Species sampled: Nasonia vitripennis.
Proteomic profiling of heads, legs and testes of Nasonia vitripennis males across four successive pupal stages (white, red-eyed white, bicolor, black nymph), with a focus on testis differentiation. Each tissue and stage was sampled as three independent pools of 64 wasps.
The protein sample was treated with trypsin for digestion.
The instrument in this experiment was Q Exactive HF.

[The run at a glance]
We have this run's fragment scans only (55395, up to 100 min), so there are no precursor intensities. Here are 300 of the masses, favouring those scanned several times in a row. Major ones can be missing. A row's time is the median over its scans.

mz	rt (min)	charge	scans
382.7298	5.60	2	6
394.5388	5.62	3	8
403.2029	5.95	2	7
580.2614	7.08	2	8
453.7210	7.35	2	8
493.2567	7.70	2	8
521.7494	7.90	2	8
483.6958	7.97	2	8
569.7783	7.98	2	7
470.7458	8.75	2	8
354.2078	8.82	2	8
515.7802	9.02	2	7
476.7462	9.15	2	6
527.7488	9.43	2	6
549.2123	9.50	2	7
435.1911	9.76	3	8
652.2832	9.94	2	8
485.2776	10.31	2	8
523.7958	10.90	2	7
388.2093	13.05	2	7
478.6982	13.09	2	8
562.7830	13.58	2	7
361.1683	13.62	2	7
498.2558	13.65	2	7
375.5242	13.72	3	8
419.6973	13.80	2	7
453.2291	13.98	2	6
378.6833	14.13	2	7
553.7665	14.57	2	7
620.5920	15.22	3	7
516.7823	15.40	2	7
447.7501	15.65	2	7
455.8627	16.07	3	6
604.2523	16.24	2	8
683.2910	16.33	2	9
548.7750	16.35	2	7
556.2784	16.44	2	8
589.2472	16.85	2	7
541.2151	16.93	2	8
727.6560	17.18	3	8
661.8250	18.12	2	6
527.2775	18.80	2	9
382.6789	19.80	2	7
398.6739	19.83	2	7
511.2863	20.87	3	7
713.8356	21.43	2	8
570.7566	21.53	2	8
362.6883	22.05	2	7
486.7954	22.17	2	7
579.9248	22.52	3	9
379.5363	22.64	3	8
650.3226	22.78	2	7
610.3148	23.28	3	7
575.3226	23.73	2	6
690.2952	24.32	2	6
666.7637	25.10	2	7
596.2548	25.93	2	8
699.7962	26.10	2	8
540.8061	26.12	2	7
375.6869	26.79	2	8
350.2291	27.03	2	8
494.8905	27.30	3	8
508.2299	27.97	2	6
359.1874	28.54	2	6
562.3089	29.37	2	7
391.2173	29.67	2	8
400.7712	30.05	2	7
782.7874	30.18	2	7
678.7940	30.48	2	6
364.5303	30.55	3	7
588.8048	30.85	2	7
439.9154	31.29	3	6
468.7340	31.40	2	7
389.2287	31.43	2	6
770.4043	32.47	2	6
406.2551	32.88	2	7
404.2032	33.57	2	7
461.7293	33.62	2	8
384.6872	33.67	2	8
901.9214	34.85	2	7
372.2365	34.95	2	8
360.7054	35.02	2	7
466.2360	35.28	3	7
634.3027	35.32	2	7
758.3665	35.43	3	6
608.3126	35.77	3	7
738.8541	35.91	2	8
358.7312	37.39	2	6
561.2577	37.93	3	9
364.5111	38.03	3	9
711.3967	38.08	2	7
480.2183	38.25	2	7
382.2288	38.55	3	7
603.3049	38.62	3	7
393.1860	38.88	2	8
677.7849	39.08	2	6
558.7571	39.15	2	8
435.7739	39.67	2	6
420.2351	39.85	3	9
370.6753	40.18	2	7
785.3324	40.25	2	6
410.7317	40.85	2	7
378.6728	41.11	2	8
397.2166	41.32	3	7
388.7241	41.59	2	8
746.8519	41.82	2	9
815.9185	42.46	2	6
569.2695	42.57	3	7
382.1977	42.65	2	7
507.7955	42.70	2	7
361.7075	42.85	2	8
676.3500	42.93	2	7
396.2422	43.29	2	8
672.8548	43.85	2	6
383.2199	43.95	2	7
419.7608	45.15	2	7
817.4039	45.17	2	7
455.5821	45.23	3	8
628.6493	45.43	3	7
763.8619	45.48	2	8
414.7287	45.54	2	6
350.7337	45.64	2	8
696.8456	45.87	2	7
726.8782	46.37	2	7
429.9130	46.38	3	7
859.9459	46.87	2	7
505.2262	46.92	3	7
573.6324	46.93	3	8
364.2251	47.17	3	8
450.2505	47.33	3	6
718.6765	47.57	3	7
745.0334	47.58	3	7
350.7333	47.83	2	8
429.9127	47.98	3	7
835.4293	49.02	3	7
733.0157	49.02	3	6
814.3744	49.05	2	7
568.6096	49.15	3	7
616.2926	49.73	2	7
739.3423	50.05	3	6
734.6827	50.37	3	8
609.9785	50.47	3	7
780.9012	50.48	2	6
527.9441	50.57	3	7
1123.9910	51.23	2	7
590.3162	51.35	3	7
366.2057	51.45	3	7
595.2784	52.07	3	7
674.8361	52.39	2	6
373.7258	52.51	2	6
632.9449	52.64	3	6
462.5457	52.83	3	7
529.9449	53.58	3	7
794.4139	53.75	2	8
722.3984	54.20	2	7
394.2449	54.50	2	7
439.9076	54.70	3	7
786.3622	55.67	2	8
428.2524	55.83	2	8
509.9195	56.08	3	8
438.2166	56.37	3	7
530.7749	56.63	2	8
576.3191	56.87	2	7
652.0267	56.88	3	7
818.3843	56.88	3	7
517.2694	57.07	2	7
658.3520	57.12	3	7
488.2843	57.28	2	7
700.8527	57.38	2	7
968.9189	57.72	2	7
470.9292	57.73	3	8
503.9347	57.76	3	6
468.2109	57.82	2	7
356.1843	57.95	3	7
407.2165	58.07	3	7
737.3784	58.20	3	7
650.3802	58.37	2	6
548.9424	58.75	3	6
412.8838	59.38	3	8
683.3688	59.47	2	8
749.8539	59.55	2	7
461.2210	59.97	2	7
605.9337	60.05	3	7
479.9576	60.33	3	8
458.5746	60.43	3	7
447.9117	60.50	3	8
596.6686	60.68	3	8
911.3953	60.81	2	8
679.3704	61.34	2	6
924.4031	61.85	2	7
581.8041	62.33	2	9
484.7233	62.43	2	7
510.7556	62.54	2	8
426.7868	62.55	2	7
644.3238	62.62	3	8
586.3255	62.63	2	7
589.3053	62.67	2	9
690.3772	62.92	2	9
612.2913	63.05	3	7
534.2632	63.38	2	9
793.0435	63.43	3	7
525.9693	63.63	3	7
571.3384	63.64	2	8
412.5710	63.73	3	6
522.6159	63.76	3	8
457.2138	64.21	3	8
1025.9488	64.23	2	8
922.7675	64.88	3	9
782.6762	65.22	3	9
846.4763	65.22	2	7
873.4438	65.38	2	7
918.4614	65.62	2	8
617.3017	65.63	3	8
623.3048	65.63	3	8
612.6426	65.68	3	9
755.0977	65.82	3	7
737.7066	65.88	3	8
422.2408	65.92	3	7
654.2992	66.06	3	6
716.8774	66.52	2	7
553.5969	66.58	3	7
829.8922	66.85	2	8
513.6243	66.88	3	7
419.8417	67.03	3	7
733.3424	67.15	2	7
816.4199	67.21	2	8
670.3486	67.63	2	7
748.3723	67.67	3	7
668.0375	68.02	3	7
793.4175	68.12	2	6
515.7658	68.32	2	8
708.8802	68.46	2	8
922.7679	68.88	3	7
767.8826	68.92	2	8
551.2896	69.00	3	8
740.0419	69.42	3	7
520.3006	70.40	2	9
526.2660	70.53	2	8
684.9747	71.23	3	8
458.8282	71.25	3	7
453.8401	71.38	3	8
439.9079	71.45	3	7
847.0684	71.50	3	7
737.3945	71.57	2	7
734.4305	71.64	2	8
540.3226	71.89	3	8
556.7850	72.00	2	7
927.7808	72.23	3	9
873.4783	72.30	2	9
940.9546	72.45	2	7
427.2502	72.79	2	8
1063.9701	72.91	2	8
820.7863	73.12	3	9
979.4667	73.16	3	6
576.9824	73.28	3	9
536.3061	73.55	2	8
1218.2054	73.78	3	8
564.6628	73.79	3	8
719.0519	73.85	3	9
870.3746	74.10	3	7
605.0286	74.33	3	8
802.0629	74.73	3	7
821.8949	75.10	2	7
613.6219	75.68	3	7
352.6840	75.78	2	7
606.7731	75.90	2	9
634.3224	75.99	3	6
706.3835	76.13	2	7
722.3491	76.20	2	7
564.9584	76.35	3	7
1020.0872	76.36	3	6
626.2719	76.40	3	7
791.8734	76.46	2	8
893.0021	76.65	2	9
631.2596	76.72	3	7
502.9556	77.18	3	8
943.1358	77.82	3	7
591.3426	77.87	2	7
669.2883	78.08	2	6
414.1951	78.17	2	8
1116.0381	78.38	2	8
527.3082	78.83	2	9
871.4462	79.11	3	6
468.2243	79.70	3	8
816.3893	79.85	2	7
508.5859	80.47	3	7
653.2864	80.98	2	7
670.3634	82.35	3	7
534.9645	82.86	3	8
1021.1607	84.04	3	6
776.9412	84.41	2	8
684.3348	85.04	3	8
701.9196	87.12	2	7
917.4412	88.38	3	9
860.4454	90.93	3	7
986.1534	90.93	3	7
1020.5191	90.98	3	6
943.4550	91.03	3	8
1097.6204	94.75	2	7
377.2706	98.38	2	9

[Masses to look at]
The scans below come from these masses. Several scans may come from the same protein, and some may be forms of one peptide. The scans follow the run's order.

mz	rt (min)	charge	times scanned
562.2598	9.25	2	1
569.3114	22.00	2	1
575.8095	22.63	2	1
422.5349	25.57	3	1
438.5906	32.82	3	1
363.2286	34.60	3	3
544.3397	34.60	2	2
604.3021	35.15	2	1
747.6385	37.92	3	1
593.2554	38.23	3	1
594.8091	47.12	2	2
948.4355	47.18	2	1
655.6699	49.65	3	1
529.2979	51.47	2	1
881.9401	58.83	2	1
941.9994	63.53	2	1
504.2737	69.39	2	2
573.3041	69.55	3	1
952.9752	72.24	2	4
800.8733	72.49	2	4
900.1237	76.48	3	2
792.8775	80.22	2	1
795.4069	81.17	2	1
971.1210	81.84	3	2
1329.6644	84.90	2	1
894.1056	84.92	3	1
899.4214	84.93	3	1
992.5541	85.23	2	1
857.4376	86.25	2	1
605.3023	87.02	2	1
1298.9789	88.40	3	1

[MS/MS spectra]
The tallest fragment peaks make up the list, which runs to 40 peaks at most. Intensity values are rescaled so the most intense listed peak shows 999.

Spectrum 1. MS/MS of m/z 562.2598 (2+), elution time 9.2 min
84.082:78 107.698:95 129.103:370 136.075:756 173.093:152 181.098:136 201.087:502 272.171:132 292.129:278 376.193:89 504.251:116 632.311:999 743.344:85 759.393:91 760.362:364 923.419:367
Best match: AEYQGAQSNR
Match confidence: very high
Fragment ions: immonium Y (136.075); a2 (173.093); b2 (201.087); internal YQ (292.129); y3 (376.193); y4 (504.251); y6 (632.311); y7-NH3 (743.344); y7 (760.362)

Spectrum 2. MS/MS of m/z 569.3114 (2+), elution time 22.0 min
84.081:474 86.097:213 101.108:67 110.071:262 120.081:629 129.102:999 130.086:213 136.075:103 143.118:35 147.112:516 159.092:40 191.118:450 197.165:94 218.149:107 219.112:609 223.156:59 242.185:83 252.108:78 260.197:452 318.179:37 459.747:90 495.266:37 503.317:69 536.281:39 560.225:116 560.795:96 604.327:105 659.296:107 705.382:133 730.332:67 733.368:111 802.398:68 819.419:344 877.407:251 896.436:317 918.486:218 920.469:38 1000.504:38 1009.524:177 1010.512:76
Best match: KLYESGELAK
Match confidence: very high
Fragment ions: immonium K-NH3 (84.081); immonium L/I (86.097); a1 (101.108); y1-H2O (129.102); y1-NH3 (130.086); immonium Y (136.075); y1 (147.112); y2 (218.149); b2 (242.185); parent-NH3^2+ (560.795); y6 (604.327); y7 (733.368); y8 (896.436); b8 (920.469); y9 (1009.524)

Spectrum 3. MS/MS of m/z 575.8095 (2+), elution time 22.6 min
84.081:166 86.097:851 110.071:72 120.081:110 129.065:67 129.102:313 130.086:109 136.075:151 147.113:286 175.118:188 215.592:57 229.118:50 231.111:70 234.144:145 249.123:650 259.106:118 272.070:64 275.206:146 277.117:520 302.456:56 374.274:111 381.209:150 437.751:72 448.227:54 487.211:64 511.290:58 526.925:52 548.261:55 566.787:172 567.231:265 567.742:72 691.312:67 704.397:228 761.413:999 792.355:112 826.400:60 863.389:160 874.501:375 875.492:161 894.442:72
Best match: EFIGGGTDVKK
Match confidence: very high
Fragment ions: immonium K-NH3 (84.081); immonium L/I (86.097); immonium F (120.081); y1-H2O (129.102); y1-NH3 (130.086); y1 (147.113); a2 (249.123); b2-H2O (259.106); y2 (275.206); b2 (277.117); y3 (374.274); y8^2+ (381.209); y9^2+ (437.751); y10^2+ (511.290); y7 (704.397); y8 (761.413); y9 (874.501)

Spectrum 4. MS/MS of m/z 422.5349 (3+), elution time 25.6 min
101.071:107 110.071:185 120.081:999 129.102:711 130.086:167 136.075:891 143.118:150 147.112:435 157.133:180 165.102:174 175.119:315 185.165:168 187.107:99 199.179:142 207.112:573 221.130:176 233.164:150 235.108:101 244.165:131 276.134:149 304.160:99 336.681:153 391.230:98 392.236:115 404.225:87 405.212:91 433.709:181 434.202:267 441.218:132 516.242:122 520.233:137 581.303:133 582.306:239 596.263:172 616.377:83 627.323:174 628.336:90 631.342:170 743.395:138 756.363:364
Best match: AYFQESVHER
Match confidence: very high
Fragment ions: immonium Q (101.071); immonium H (110.071); immonium F (120.081); immonium Y (136.075); y1 (175.119); internal SV (187.107); a2 (207.112); b2 (235.108); internal FQ (276.134); y2 (304.160); y7-H2O^2+ (433.709); y7-NH3^2+ (434.202); y3 (441.218); y8^2+ (516.242); y5 (627.323); y6 (756.363)

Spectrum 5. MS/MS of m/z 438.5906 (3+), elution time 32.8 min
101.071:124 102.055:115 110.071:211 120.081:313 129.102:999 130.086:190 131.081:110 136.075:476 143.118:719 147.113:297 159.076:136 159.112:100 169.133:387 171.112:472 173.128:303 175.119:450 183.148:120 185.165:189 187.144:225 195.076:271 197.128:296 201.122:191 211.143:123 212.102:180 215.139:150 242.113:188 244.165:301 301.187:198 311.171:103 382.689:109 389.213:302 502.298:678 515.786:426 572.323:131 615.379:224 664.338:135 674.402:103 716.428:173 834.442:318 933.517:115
Best match: AVLPVNYQKPGK
Match confidence: very high
Fragment ions: immonium Q (101.071); y1-H2O (129.102); y1-NH3 (130.086); immonium Y (136.075); a2 (143.118); y1 (147.113); b2 (171.112); y3 (301.187); internal PVN (311.171); y9^2+ (515.786); y10^2+ (572.323); y7 (834.442); y8 (933.517)

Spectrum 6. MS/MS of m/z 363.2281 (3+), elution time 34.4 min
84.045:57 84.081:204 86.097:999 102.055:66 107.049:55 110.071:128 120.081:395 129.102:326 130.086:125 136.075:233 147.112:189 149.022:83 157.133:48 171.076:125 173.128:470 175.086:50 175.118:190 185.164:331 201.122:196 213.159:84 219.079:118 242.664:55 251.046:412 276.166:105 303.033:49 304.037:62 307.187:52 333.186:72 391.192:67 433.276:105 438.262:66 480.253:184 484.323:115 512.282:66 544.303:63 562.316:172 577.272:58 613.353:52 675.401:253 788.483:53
Best match: VLSLIETGKK
Match confidence: very high
Fragment ions: immonium E-H2O (84.045); immonium K-NH3 (84.081); immonium L/I (86.097); immonium E (102.055); y1-H2O (129.102); y1-NH3 (130.086); y1 (147.112); a2 (185.164); b2 (213.159); y4 (433.276); y8^2+ (438.262); y5-H2O (544.303); y5 (562.316); y6 (675.401); y7 (788.483)

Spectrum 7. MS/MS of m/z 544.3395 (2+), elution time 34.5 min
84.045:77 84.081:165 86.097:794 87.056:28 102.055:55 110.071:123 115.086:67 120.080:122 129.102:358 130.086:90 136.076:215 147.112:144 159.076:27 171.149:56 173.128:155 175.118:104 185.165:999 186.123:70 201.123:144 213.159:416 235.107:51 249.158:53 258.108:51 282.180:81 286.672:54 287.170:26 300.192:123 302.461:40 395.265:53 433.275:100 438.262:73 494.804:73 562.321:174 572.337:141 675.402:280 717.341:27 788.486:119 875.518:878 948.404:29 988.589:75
Same neutral mass as scan 6, in a different charge state and at about the same time. Shared peaks include scan 6's b2, y1, y4, y5, y6, y7 and y8^2+.
Best match: VLSLIETGKK
Match confidence: very high
Fragment ions: immonium E-H2O (84.045); immonium K-NH3 (84.081); immonium L/I (86.097); immonium E (102.055); y1-H2O (129.102); y1-NH3 (130.086); y1 (147.112); internal TG (159.076); internal LS-CO (173.128); a2 (185.165); internal GK (186.123); internal LS (201.123); b2 (213.159); b3-H2O (282.180); internal TGK (287.170); b3 (300.192); b4-H2O (395.265); y4 (433.275); y8^2+ (438.262); y9^2+ (494.804); y5 (562.321); y6 (675.402); y7 (788.486); y8 (875.518)

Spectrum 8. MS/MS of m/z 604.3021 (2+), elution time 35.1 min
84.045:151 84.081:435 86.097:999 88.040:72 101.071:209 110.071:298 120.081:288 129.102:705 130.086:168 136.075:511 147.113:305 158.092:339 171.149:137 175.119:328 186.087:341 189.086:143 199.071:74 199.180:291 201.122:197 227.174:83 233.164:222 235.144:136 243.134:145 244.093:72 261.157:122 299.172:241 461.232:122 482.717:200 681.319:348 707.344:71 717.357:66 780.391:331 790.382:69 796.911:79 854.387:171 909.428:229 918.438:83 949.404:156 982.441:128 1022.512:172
Best match: NALEVGYANEK
Match confidence: very high
Fragment ions: immonium E-H2O (84.045); immonium K-NH3 (84.081); immonium L/I (86.097); y1-H2O (129.102); y1-NH3 (130.086); immonium Y (136.075); y1 (147.113); a2 (158.092); b2 (186.087); internal LE (243.134); internal NE (244.093); b3 (299.172); y4 (461.232); y6 (681.319); y7 (780.391); y8 (909.428); y9 (1022.512)

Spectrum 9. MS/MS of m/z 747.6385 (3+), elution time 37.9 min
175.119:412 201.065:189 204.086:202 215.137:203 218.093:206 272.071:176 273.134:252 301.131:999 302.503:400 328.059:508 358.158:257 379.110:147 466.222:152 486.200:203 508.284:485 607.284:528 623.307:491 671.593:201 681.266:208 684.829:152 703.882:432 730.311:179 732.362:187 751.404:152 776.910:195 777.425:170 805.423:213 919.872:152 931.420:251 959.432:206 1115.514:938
Best match: no peptide assigned

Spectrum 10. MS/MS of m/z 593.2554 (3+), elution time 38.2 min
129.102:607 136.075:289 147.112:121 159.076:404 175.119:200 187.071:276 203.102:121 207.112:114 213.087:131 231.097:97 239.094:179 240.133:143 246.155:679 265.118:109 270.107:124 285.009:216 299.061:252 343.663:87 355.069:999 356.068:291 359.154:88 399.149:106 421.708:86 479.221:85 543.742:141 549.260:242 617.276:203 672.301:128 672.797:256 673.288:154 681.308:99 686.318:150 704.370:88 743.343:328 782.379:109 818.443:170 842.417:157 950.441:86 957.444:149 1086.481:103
Best match: DATEQFEDVGHSTDAR
Match confidence: high
Fragment ions: a2 (159.076); y1 (175.119); b2 (187.071); internal TE-CO (203.102); internal TE-H2O (213.087); internal TE (231.097); y2 (246.155); b3-H2O (270.107); y6^2+ (343.663); internal TEQ (359.154); b4-H2O (399.149); y8^2+ (421.708); y9^2+ (479.221); y10^2+ (543.742); y5 (549.260); y11^2+ (617.276); y12-H2O^2+ (672.301); y12-NH3^2+ (672.797); y12^2+ (681.308); y6 (686.318); y7 (743.343); y8 (842.417); y9 (957.444); y10 (1086.481)

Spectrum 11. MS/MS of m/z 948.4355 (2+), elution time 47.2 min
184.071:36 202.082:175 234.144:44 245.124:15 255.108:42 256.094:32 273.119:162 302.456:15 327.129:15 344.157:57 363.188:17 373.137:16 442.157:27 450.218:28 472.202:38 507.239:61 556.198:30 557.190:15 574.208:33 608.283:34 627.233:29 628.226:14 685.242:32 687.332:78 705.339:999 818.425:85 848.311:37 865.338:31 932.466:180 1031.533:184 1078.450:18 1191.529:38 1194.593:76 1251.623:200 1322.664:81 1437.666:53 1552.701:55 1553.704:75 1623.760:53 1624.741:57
Best match: NSAADDAGYVNIPTGSESK
Match confidence: very high
Fragment ions: b2-H2O (184.071); b2 (202.082); y2 (234.144); a3 (245.124); b3-H2O (255.108); b3-NH3 (256.094); b3 (273.119); b4-NH3 (327.129); b4 (344.157); y3 (363.188); internal AADD (373.137); b5-NH3 (442.157); y4 (450.218); internal PTGSE (472.202); y5 (507.239); b6-H2O (556.198); b6-NH3 (557.190); b6 (574.208); y6 (608.283); b7-H2O (627.233); b7-NH3 (628.226); b8-NH3 (685.242); y7-H2O (687.332); y7 (705.339); y8 (818.425); b9-NH3 (848.311); b9 (865.338); y9 (932.466); y10 (1031.533); b11 (1078.450); b12 (1191.529); y11 (1194.593); y12 (1251.623); y13 (1322.664); y14 (1437.666); y15 (1552.701); y15 M+1 (1553.704); y16 (1623.760)

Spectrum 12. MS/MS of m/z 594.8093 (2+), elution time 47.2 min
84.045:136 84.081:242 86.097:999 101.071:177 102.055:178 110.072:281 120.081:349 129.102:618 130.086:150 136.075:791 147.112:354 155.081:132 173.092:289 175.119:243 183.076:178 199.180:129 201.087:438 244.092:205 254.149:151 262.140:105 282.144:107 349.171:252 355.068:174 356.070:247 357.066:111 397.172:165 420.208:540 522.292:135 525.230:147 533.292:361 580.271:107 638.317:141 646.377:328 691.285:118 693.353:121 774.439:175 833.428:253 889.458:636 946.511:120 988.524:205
Best match: EAVDQLIASDK
Match confidence: very high
Fragment ions: immonium E-H2O (84.045); immonium K-NH3 (84.081); immonium L/I (86.097); immonium Q (101.071); a1 (102.055); y1-H2O (129.102); y1-NH3 (130.086); y1 (147.112); a2 (173.092); b2-H2O (183.076); b2 (201.087); internal DQ (244.092); y2 (262.140); b3-H2O (282.144); y3 (349.171); b4-H2O (397.172); y4 (420.208); b5-H2O (525.230); y5 (533.292); b6-H2O (638.317); y6 (646.377); y7 (774.439); y8 (889.458); y9 (988.524)

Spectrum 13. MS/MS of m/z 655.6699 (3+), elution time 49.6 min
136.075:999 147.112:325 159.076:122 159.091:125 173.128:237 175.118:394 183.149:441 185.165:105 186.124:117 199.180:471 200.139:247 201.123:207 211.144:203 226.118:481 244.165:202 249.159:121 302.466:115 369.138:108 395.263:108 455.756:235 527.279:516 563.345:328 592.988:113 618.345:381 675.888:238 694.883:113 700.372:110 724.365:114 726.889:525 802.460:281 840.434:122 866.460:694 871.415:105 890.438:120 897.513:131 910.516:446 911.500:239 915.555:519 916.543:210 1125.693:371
Best match: NKYGLDDFTPLDQPGKR picked at isotope +1
Match confidence: low
Fragment ions: immonium Y (136.075); y1 (175.118); b2-NH3 (226.118); y8^2+ (455.756); y6 (700.372); y8 (910.516)

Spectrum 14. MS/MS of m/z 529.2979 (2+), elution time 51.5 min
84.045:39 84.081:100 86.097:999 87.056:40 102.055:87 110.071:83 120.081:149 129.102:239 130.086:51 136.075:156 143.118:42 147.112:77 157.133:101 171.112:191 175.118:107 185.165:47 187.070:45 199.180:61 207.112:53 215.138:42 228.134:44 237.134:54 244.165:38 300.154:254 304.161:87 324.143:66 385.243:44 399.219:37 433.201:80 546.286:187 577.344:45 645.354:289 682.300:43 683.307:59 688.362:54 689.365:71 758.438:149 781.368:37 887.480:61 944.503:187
Best match: IGEIVLEER
Match confidence: very high
Fragment ions: immonium E-H2O (84.045); immonium L/I (86.097); immonium E (102.055); a2 (143.118); b2 (171.112); y1 (175.118); internal GE (187.070); b3 (300.154); y2 (304.161); internal GEIV (399.219); y3 (433.201); y4 (546.286); y5 (645.354); y6 (758.438); y7 (887.480); y8 (944.503)

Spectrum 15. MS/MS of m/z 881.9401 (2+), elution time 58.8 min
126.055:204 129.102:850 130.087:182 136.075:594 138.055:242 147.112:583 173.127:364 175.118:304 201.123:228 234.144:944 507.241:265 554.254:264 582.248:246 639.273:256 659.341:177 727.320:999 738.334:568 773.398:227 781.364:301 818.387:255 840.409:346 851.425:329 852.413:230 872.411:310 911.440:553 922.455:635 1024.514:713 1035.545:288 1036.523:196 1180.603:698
Best match: TDLDHGVLAIGYGTDSK picked at isotope +1
Match confidence: very high
Fragment ions: y1-H2O (129.102); y1-NH3 (130.087); immonium Y (136.075); y1 (147.112); y2 (234.144); y5 (507.241); a5 (554.254); b5 (582.248); b6 (639.273); y13^2+ (659.341); y7 (727.320); b7 (738.334); y15^2+ (773.398); y8 (840.409); b8 (851.425); y9 (911.440); b9 (922.455); y10 (1024.514); b10 (1035.545); y12 (1180.603)

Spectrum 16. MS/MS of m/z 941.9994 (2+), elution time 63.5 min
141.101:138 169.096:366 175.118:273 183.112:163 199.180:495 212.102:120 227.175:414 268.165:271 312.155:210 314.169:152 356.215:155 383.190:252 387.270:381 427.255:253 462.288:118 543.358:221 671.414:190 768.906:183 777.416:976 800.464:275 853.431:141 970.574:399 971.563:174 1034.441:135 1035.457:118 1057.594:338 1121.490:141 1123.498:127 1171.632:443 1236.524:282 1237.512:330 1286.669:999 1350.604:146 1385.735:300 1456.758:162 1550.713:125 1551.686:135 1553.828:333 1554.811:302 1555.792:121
Best match: ISEPAVDNSGLEQGVLVR
Match confidence: very high
Fragment ions: internal PA-CO (141.101); internal PA (169.096); y1 (175.118); b2-H2O (183.112); internal PAV (268.165); b3-H2O (312.155); internal PAVD (383.190); y3 (387.270); y5 (543.358); y6 (671.414); y15-NH3^2+ (768.906); y15^2+ (777.416); y7 (800.464); y9 (970.574); y10 (1057.594); y11 (1171.632); y12 (1286.669); y13 (1385.735); y14 (1456.758); y15 (1553.828)

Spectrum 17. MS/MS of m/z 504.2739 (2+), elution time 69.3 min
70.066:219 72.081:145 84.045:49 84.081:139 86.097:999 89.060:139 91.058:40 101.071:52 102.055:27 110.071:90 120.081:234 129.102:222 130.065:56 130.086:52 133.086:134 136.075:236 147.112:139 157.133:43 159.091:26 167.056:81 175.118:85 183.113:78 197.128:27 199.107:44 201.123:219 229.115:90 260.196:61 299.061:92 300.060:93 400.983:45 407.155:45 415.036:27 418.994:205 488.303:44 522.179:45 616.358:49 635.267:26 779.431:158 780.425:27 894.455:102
Best match: LDYQDLLK
Match confidence: very high
Fragment ions: immonium Q-NH3 (84.045); immonium K-NH3 (84.081); immonium L/I (86.097); immonium Q (101.071); y1-H2O (129.102); y1-NH3 (130.086); immonium Y (136.075); y1 (147.112); a2 (201.123); b2 (229.115); y2 (260.196); internal DYQ (407.155); y4 (488.303); internal DYQD (522.179); y5 (616.358); b5 (635.267); y6 (779.431); y7 (894.455)

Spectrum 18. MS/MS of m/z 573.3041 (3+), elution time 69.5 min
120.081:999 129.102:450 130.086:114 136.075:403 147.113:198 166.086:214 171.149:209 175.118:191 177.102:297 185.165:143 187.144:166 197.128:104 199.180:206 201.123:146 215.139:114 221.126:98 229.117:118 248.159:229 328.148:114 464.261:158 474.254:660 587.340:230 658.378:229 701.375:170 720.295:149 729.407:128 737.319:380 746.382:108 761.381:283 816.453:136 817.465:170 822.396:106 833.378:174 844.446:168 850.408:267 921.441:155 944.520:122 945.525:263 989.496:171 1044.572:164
Best match: KFNLEELDAALPETK
Match confidence: very high
Fragment ions: immonium F (120.081); y1-H2O (129.102); y1-NH3 (130.086); y1 (147.113); y4-NH3^2+ (229.117); y2 (248.159); internal PET (328.148); y4 (474.254); y5 (587.340); y6 (658.378); y7 (729.407); b6 (761.381); y8 (844.446); b8 (989.496)

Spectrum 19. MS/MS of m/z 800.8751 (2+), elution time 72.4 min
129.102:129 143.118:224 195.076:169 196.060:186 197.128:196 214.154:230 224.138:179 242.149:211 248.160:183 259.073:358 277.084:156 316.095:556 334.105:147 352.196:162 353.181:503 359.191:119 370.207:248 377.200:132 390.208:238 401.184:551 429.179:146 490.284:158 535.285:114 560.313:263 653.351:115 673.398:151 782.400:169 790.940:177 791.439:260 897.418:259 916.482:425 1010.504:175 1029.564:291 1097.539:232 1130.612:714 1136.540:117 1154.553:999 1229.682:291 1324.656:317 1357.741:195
Best match: EM(+15.99)GIGSLDEYLETK
Match confidence: very high
Fragment ions: y1-H2O (129.102); y2 (248.160); b2-H2O (259.073); b2 (277.084); b3-H2O (316.095); b3 (334.105); y3-H2O (359.191); y3 (377.200); b4-H2O (429.179); y4 (490.284); y5 (653.351); y6 (782.400); y7 (897.418); y8 (1010.504); y9 (1097.539); y10-H2O (1136.540); y10 (1154.553); y12 (1324.656)
Looks chimeric with: QLQVTLDQLGISQR, charge 2, m/z 799.95; its peaks: b2 (242.149); b3 (370.207); y3 (390.208); y5 (560.313); y6 (673.398); y8 (916.482); y9 (1029.564); y10 (1130.612); y11 (1229.682); y12 (1357.741)

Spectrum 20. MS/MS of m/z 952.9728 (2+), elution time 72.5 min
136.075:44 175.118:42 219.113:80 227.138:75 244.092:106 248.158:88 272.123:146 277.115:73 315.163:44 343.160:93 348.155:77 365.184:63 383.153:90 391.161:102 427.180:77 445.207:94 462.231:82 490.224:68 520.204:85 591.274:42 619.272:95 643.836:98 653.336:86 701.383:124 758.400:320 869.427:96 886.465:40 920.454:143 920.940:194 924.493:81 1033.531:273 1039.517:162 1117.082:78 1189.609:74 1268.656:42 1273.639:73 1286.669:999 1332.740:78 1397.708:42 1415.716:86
Best match: VGDAFEPGVFQGPQIDTK
Match confidence: very high
Fragment ions: internal AF (219.113); internal GDA (244.092); y2 (248.158); b3 (272.123); internal FE (277.115); a4 (315.163); b4 (343.160); internal AFE (348.155); internal GDAF (391.161); internal AFEP (445.207); a5 (462.231); b5 (490.224); a6 (591.274); b6 (619.272); y12^2+ (643.836); y6 (701.383); y7 (758.400); y8-NH3 (869.427); y8 (886.465); y9 (1033.531); y11 (1189.609); y12-H2O (1268.656); y12 (1286.669); y13-H2O (1397.708); y13 (1415.716)

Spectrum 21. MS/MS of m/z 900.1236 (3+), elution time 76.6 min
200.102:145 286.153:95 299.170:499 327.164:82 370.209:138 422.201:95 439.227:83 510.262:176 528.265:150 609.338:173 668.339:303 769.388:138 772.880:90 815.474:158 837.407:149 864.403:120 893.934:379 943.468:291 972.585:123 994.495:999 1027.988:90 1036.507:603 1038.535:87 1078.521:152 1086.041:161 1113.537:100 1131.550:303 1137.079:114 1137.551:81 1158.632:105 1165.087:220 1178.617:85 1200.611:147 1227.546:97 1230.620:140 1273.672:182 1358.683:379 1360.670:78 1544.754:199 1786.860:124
Best match: AVQAGTVWVNQWGAVHPQTPFGGYK
Match confidence: very high
Fragment ions: internal QA (200.102); internal VW (286.153); b3 (299.170); internal PQT (327.164); b4 (370.209); b6-H2O (510.262); b7-H2O (609.338); y6 (668.339); y7 (769.388); y14^2+ (772.880); y16^2+ (893.934); y17^2+ (943.468); y9 (994.495); y18-NH3^2+ (1027.988); y18^2+ (1036.507); y19^2+ (1086.041); y10-H2O (1113.537); y10 (1131.550); b11-NH3 (1137.551); y21^2+ (1165.087); y11 (1230.620); y13 (1358.683); y14 (1544.754); y16 (1786.860)

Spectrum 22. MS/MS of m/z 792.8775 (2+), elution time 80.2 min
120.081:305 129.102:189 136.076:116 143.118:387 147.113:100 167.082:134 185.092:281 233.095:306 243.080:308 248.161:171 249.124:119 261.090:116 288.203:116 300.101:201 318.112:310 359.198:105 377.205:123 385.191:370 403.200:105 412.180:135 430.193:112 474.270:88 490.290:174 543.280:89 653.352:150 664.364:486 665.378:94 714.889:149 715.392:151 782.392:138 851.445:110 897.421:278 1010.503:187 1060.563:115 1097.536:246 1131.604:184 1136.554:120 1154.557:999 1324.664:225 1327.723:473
Compared with scan 19, the neutral mass is about 16.00 Da lighter. Recurring here: scan 19's y4, y5, y6, y7, y8, y9, y10 and y12. Moved by the same mass: that scan's b2 to 261.090, b3 to 318.112.
Best match: EMGIGSLDEYLETK
Match confidence: very high
Fragment ions: y1-H2O (129.102); immonium Y (136.076); y1 (147.113); a2 (233.095); b2-H2O (243.080); y2 (248.161); b2 (261.090); b3-H2O (300.101); b3 (318.112); y3 (377.205); y4 (490.290); y5 (653.352); y6 (782.392); y7 (897.421); y8 (1010.503); y9 (1097.536); y10-H2O (1136.554); y10 (1154.557); y12 (1324.664)

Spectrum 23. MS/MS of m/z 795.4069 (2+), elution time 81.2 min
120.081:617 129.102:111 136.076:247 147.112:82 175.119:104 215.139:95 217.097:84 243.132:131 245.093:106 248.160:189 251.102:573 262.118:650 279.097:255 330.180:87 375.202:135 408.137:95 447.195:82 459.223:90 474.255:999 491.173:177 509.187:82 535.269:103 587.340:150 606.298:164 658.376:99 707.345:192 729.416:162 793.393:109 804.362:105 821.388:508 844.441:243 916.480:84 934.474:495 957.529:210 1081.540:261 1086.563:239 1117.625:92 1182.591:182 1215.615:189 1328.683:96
Compared with scan 18, this peptide measures about 128.09 Da lighter. Shared peaks include scan 18's y1, y2, y4, y5, y6, y7 and y8.
Best match: FNLEELDAALPETK
Match confidence: very high
Fragment ions: immonium F (120.081); y1-H2O (129.102); y1 (147.112); internal LE-CO (215.139); internal LE (243.132); b2-NH3 (245.093); y2 (248.160); b2 (262.118); b3 (375.202); y4 (474.255); y10-NH3^2+ (535.269); y5 (587.340); y6 (658.376); y7 (729.416); y8 (844.441); y9 (957.529); y10 (1086.563); y11 (1215.615); y12 (1328.683)

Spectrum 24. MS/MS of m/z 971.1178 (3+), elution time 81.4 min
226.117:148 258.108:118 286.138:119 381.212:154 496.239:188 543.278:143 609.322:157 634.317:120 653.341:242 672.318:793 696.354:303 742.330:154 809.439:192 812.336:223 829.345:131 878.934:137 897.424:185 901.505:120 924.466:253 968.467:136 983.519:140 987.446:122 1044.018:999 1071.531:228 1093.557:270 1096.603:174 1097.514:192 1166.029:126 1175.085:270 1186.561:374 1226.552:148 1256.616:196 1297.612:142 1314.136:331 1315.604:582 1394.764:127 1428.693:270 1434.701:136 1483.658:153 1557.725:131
Best match: KEDVAEPQAEEQEIEDFDLSLDFSK
Match confidence: very high
Fragment ions: internal PQ (226.117); internal EQ (258.108); internal DVA (286.138); y3 (381.212); y4 (496.239); b5 (543.278); y5 (609.322); b6 (672.318); y6 (696.354); b13^2+ (742.330); y7 (809.439); b8 (897.424); y8 (924.466); b9 (968.467); y9 (1071.531); b10 (1097.514); y10 (1186.561); b11 (1226.552); y11 (1315.604); y12 (1428.693); b13 (1483.658); y13 (1557.725)

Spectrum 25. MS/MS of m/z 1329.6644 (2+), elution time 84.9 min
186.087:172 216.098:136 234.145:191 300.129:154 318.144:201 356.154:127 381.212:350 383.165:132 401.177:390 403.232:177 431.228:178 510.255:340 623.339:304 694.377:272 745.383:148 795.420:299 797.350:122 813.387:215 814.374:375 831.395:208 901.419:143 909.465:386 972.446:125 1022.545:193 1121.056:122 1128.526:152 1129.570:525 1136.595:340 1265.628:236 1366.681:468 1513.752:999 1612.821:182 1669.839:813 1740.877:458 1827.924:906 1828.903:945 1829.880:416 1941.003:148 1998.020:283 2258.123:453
Best match: ANNTPYGLSAGVFTENLNTALEFSK
Match confidence: high
Fragment ions: b2 (186.087); internal NT (216.098); y2 (234.145); b3 (300.129); internal PYG (318.144); y3 (381.212); b4-H2O (383.165); b4 (401.177); internal PYGL (431.228); y4 (510.255); y5 (623.339); y6 (694.377); y7 (795.420); b8-H2O (813.387); b8-NH3 (814.374); b8 (831.395); y8 (909.465); b10-NH3 (972.446); y9 (1022.545); y21-NH3^2+ (1121.056); b12-NH3 (1128.526); y21^2+ (1129.570); y10 (1136.595); y11 (1265.628); y12 (1366.681); y13 (1513.752); y14 (1612.821); y15 (1669.839); y16 (1740.877); y17 (1827.924); y18 (1941.003); y19 (1998.020); y21 (2258.123)

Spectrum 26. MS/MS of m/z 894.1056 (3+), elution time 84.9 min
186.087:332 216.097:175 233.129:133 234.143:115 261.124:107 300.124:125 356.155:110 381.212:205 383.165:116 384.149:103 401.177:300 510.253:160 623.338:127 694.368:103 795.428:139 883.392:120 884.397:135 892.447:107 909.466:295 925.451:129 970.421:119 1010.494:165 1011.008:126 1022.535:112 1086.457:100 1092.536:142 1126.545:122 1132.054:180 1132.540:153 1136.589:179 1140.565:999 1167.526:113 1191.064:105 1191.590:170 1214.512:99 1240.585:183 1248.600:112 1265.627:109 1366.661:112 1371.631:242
Best match: no confident match

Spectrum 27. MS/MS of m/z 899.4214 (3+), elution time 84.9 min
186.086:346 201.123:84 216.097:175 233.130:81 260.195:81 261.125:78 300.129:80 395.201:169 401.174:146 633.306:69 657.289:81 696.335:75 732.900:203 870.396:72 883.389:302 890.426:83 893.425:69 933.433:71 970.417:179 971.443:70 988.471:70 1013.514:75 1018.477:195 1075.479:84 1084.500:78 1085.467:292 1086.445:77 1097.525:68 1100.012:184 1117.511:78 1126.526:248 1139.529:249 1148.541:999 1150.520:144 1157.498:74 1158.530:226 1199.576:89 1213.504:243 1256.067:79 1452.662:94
Best match: ANNTPYGLSAGVFTENLNTALEFSK plus a calcium ion in place of two protons (+37.947 Da), site not determined
Match confidence: low
Fragment ions: b2 (186.086); internal LS (201.123); internal NT (216.097); b3 (300.129); b4 (401.174); parent-H2O^3+ (893.425); y17^2+ (933.433); b10-H2O (971.443); y19^2+ (1018.477); y20^2+ (1100.012); y21-H2O^2+ (1139.529); y21^2+ (1148.541); y10-NH3 (1157.498); y23^2+ (1256.067)

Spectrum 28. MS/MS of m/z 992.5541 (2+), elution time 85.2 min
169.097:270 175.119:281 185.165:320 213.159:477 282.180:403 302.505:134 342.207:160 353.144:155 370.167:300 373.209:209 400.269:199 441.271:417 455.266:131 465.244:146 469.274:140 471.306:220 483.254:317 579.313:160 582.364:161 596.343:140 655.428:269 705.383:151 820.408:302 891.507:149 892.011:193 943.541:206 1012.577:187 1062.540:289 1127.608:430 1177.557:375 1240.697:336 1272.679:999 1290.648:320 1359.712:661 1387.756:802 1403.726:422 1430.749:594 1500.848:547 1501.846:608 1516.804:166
Best match: LVLDIASPIIEDTAATVSR
Match confidence: very high
Fragment ions: y1 (175.119); a2 (185.165); b2 (213.159); b4 (441.271); y11-H2O^2+ (579.313); y7 (705.383); y8 (820.408); y10 (1062.540); y12 (1272.679); y13 (1359.712); y14 (1430.749)
Looks chimeric with: NSPAIIFIDELDAIAPKR, charge 2, m/z 992.05; its peaks: y3 (400.269); y4 (471.306); b5 (483.254); b6 (596.343); y6 (655.428); y9 (1012.577); y10 (1127.608); y12 (1387.756); y13 (1500.848)

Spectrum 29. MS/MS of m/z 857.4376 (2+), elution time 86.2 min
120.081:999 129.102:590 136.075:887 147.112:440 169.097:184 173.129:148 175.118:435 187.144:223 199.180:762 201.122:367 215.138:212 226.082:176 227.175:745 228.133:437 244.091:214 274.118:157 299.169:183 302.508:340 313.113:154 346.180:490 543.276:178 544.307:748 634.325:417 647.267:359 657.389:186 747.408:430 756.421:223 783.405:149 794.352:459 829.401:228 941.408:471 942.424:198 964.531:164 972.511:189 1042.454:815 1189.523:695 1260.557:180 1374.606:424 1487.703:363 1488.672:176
Best match: ILLNAFTFFGEDGNR
Match confidence: very high
Fragment ions: immonium F (120.081); y1 (175.118); a2 (199.180); b2 (227.175); internal LN (228.133); internal LNA (299.169); y3 (346.180); y6 (647.267); b7-NH3 (756.421); y7 (794.352); y8 (941.408); y9 (1042.454); y10 (1189.523); y11 (1260.557); y12 (1374.606); y13 (1487.703)

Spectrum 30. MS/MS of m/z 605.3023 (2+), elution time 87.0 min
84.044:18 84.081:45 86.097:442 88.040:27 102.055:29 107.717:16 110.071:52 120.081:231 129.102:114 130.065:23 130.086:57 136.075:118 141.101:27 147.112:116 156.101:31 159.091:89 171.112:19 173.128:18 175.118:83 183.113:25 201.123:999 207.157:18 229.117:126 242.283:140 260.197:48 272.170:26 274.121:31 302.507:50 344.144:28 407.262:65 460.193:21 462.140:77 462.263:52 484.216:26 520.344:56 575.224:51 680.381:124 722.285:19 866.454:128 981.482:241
Best match: DIDWC(+57.02)LFLK
Match confidence: very high
Fragment ions: immonium K-NH3 (84.081); immonium L/I (86.097); a1 (88.040); immonium F (120.081); y1-H2O (129.102); y1-NH3 (130.086); y1 (147.112); immonium W (159.091); a2 (201.123); b2 (229.117); y2 (260.197); internal C(+57.02)L (274.121); b3 (344.144); y3 (407.262); internal DWC(+57.02) (462.140); y4 (520.344); internal IDWC(+57.02) (575.224); y5 (680.381); y6 (866.454); y7 (981.482)

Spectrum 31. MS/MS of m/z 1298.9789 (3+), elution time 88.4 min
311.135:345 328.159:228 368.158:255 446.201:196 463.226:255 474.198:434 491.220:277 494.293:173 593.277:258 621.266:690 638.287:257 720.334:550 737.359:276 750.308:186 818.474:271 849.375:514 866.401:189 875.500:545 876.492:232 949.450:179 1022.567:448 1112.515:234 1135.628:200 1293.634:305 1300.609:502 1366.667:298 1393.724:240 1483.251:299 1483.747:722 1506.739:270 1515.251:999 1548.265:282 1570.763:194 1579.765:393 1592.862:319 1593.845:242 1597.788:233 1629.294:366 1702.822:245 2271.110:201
Best match: GNVGYFVEPTVFTNVSDDM(+15.99)TIAKEEIFGPVQSIFK
Match confidence: high
Fragment ions: b4-NH3 (311.135); b4 (328.159); internal GYF (368.158); a5 (463.226); b5-NH3 (474.198); b5 (491.220); y4 (494.293); b6-NH3 (621.266); b6 (638.287); b7-NH3 (720.334); b7 (737.359); y7 (818.474); b8-NH3 (849.375); b8 (866.401); y8 (875.500); y9 (1022.567); y10 (1135.628); y24^2+ (1366.667); y12 (1393.724); y27-CH4SO^2+ (1483.251); y27-CH4SO^2+ M+1 (1483.747); y27-NH3^2+ (1506.739); y27^2+ (1515.251); y28-H2O^2+ (1570.763); y28^2+ (1579.765); y14 (1592.862); y29^2+ (1629.294); y30^2+ (1702.822); y20 (2271.110)

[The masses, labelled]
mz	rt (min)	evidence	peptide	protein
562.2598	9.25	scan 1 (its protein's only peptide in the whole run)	AEYQGAQSNR	Uncharacterized protein (A0A7M7GAT4) (rests on one peptide)
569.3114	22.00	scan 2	KLYESGELAK	Glutaredoxin-2, mitochondrial (A0A7M7Q1I6)
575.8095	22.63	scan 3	EFIGGGTDVKK	Glutaredoxin-2, mitochondrial (A0A7M7Q1I6)
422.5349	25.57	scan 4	AYFQESVHER	EF-hand domain-containing family member C2 (A0A7M7G5C4)
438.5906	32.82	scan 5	AVLPVNYQKPGK	Uncharacterized protein (A0A7M7G6P3)
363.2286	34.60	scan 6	VLSLIETGKK	Aldehyde dehydrogenase domain-containing protein (A0A7M7QAD0)
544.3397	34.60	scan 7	VLSLIETGKK	Aldehyde dehydrogenase domain-containing protein (A0A7M7QAD0)
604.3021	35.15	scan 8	NALEVGYANEK	Uncharacterized protein (A0A7M7G6P3)
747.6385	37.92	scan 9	not assigned	-
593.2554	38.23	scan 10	DATEQFEDVGHSTDAR	Cytochrome b5 (A0A7M7LJ52)
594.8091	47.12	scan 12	EAVDQLIASDK	Glutaredoxin-2, mitochondrial (A0A7M7Q1I6)
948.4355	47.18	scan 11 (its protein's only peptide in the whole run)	NSAADDAGYVNIPTGSESK	Uncharacterized protein (A0A7M7HC77) (rests on one peptide)
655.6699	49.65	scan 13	NKYGLDDFTPLDQPGKR picked at isotope +1 (uncertain)	EF-hand domain-containing family member C2 (A0A7M7G5C4), if the peptide is right
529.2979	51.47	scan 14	IGEIVLEER	Cytochrome b5 (A0A7M7LJ52)
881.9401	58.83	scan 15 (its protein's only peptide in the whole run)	TDLDHGVLAIGYGTDSK picked at isotope +1	Uncharacterized protein (A0A7M7HC77) (rests on one peptide)
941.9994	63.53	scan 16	ISEPAVDNSGLEQGVLVR	EF-hand domain-containing family member C2 (A0A7M7G5C4)
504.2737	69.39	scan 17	LDYQDLLK	EF-hand domain-containing family member C2 (A0A7M7G5C4)
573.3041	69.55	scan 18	KFNLEELDAALPETK	Eukaryotic translation initiation factor 2 subunit 2 (A0A7M7IWJ0)
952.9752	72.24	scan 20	VGDAFEPGVFQGPQIDTK	Aldehyde dehydrogenase domain-containing protein (A0A7M7QAD0)
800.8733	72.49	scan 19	EM(+15.99)GIGSLDEYLETK	Aldehyde dehydrogenase domain-containing protein (A0A7M7QAD0)
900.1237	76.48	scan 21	AVQAGTVWVNQWGAVHPQTPFGGYK	Aldehyde dehydrogenase domain-containing protein (A0A7M7QAD0)
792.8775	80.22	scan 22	EMGIGSLDEYLETK	Aldehyde dehydrogenase domain-containing protein (A0A7M7QAD0)
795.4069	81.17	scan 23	FNLEELDAALPETK	Eukaryotic translation initiation factor 2 subunit 2 (A0A7M7IWJ0)
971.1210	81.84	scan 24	KEDVAEPQAEEQEIEDFDLSLDFSK	Eukaryotic translation initiation factor 2 subunit 2 (A0A7M7IWJ0)
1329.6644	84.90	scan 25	ANNTPYGLSAGVFTENLNTALEFSK	Aldehyde dehydrogenase domain-containing protein (A0A7M7QAD0)
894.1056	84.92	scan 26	not assigned	-
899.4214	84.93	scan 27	ANNTPYGLSAGVFTENLNTALEFSK, carrying a calcium ion in place of two protons (+37.947 Da) at an undetermined site (only a guess)	Aldehyde dehydrogenase domain-containing protein (A0A7M7QAD0), if the peptide is right
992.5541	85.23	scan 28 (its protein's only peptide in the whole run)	LVLDIASPIIEDTAATVSR	Circadian clock-controlled protein (A0A7M7G8G3) (rests on one peptide)
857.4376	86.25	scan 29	ILLNAFTFFGEDGNR	Uncharacterized protein (A0A7M7G6P3)
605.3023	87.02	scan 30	DIDWC(+57.02)LFLK	EF-hand domain-containing family member C2 (A0A7M7G5C4)
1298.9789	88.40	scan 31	GNVGYFVEPTVFTNVSDDM(+15.99)TIAKEEIFGPVQSIFK	Aldehyde dehydrogenase domain-containing protein (A0A7M7QAD0)

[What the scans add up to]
- Scans 2, 3 and 12: 3 peptides of Glutaredoxin-2, mitochondrial (A0A7M7Q1I6). These scans cover residues 59-69 and 130-149 of its 151 residues.
- Scans 4, 16, 17 and 30: 4 peptides of EF-hand domain-containing family member C2 (A0A7M7G5C4). These scans cover residues 79-88, 110-127, 685-692 and 725-733 of its 751 residues. Scan 13 may belong here too.
- Scans 5, 8 and 29: 3 peptides of Uncharacterized protein (A0A7M7G6P3). These scans cover residues 128-142, 181-191 and 229-240 of its 438 residues.
- Scans 6, 7, 19, 20, 21, 22, 25 and 31: 6 peptides of Aldehyde dehydrogenase domain-containing protein (100119724, A0A7M7QAD0). These scans cover residues 326-343, 348-357, 370-404, 415-464 and 471-484 of its 494 residues. Scan 27 may belong here too.
- Scans 10 and 14: 2 peptides of Cytochrome b5 (100117564, A0A7M7LJ52). These scans cover residues 58-73 and 81-89 of its 138 residues.
- Scans 11 and 15: 2 peptides of Uncharacterized protein (103316630, A0A7M7HC77). These scans cover residues 230-248 and 286-302 of its 346 residues.
- Scans 18, 23 and 24: 3 peptides of Eukaryotic translation initiation factor 2 subunit 2 (100120982, A0A7M7IWJ0). These scans cover residues 74-113 of its 324 residues.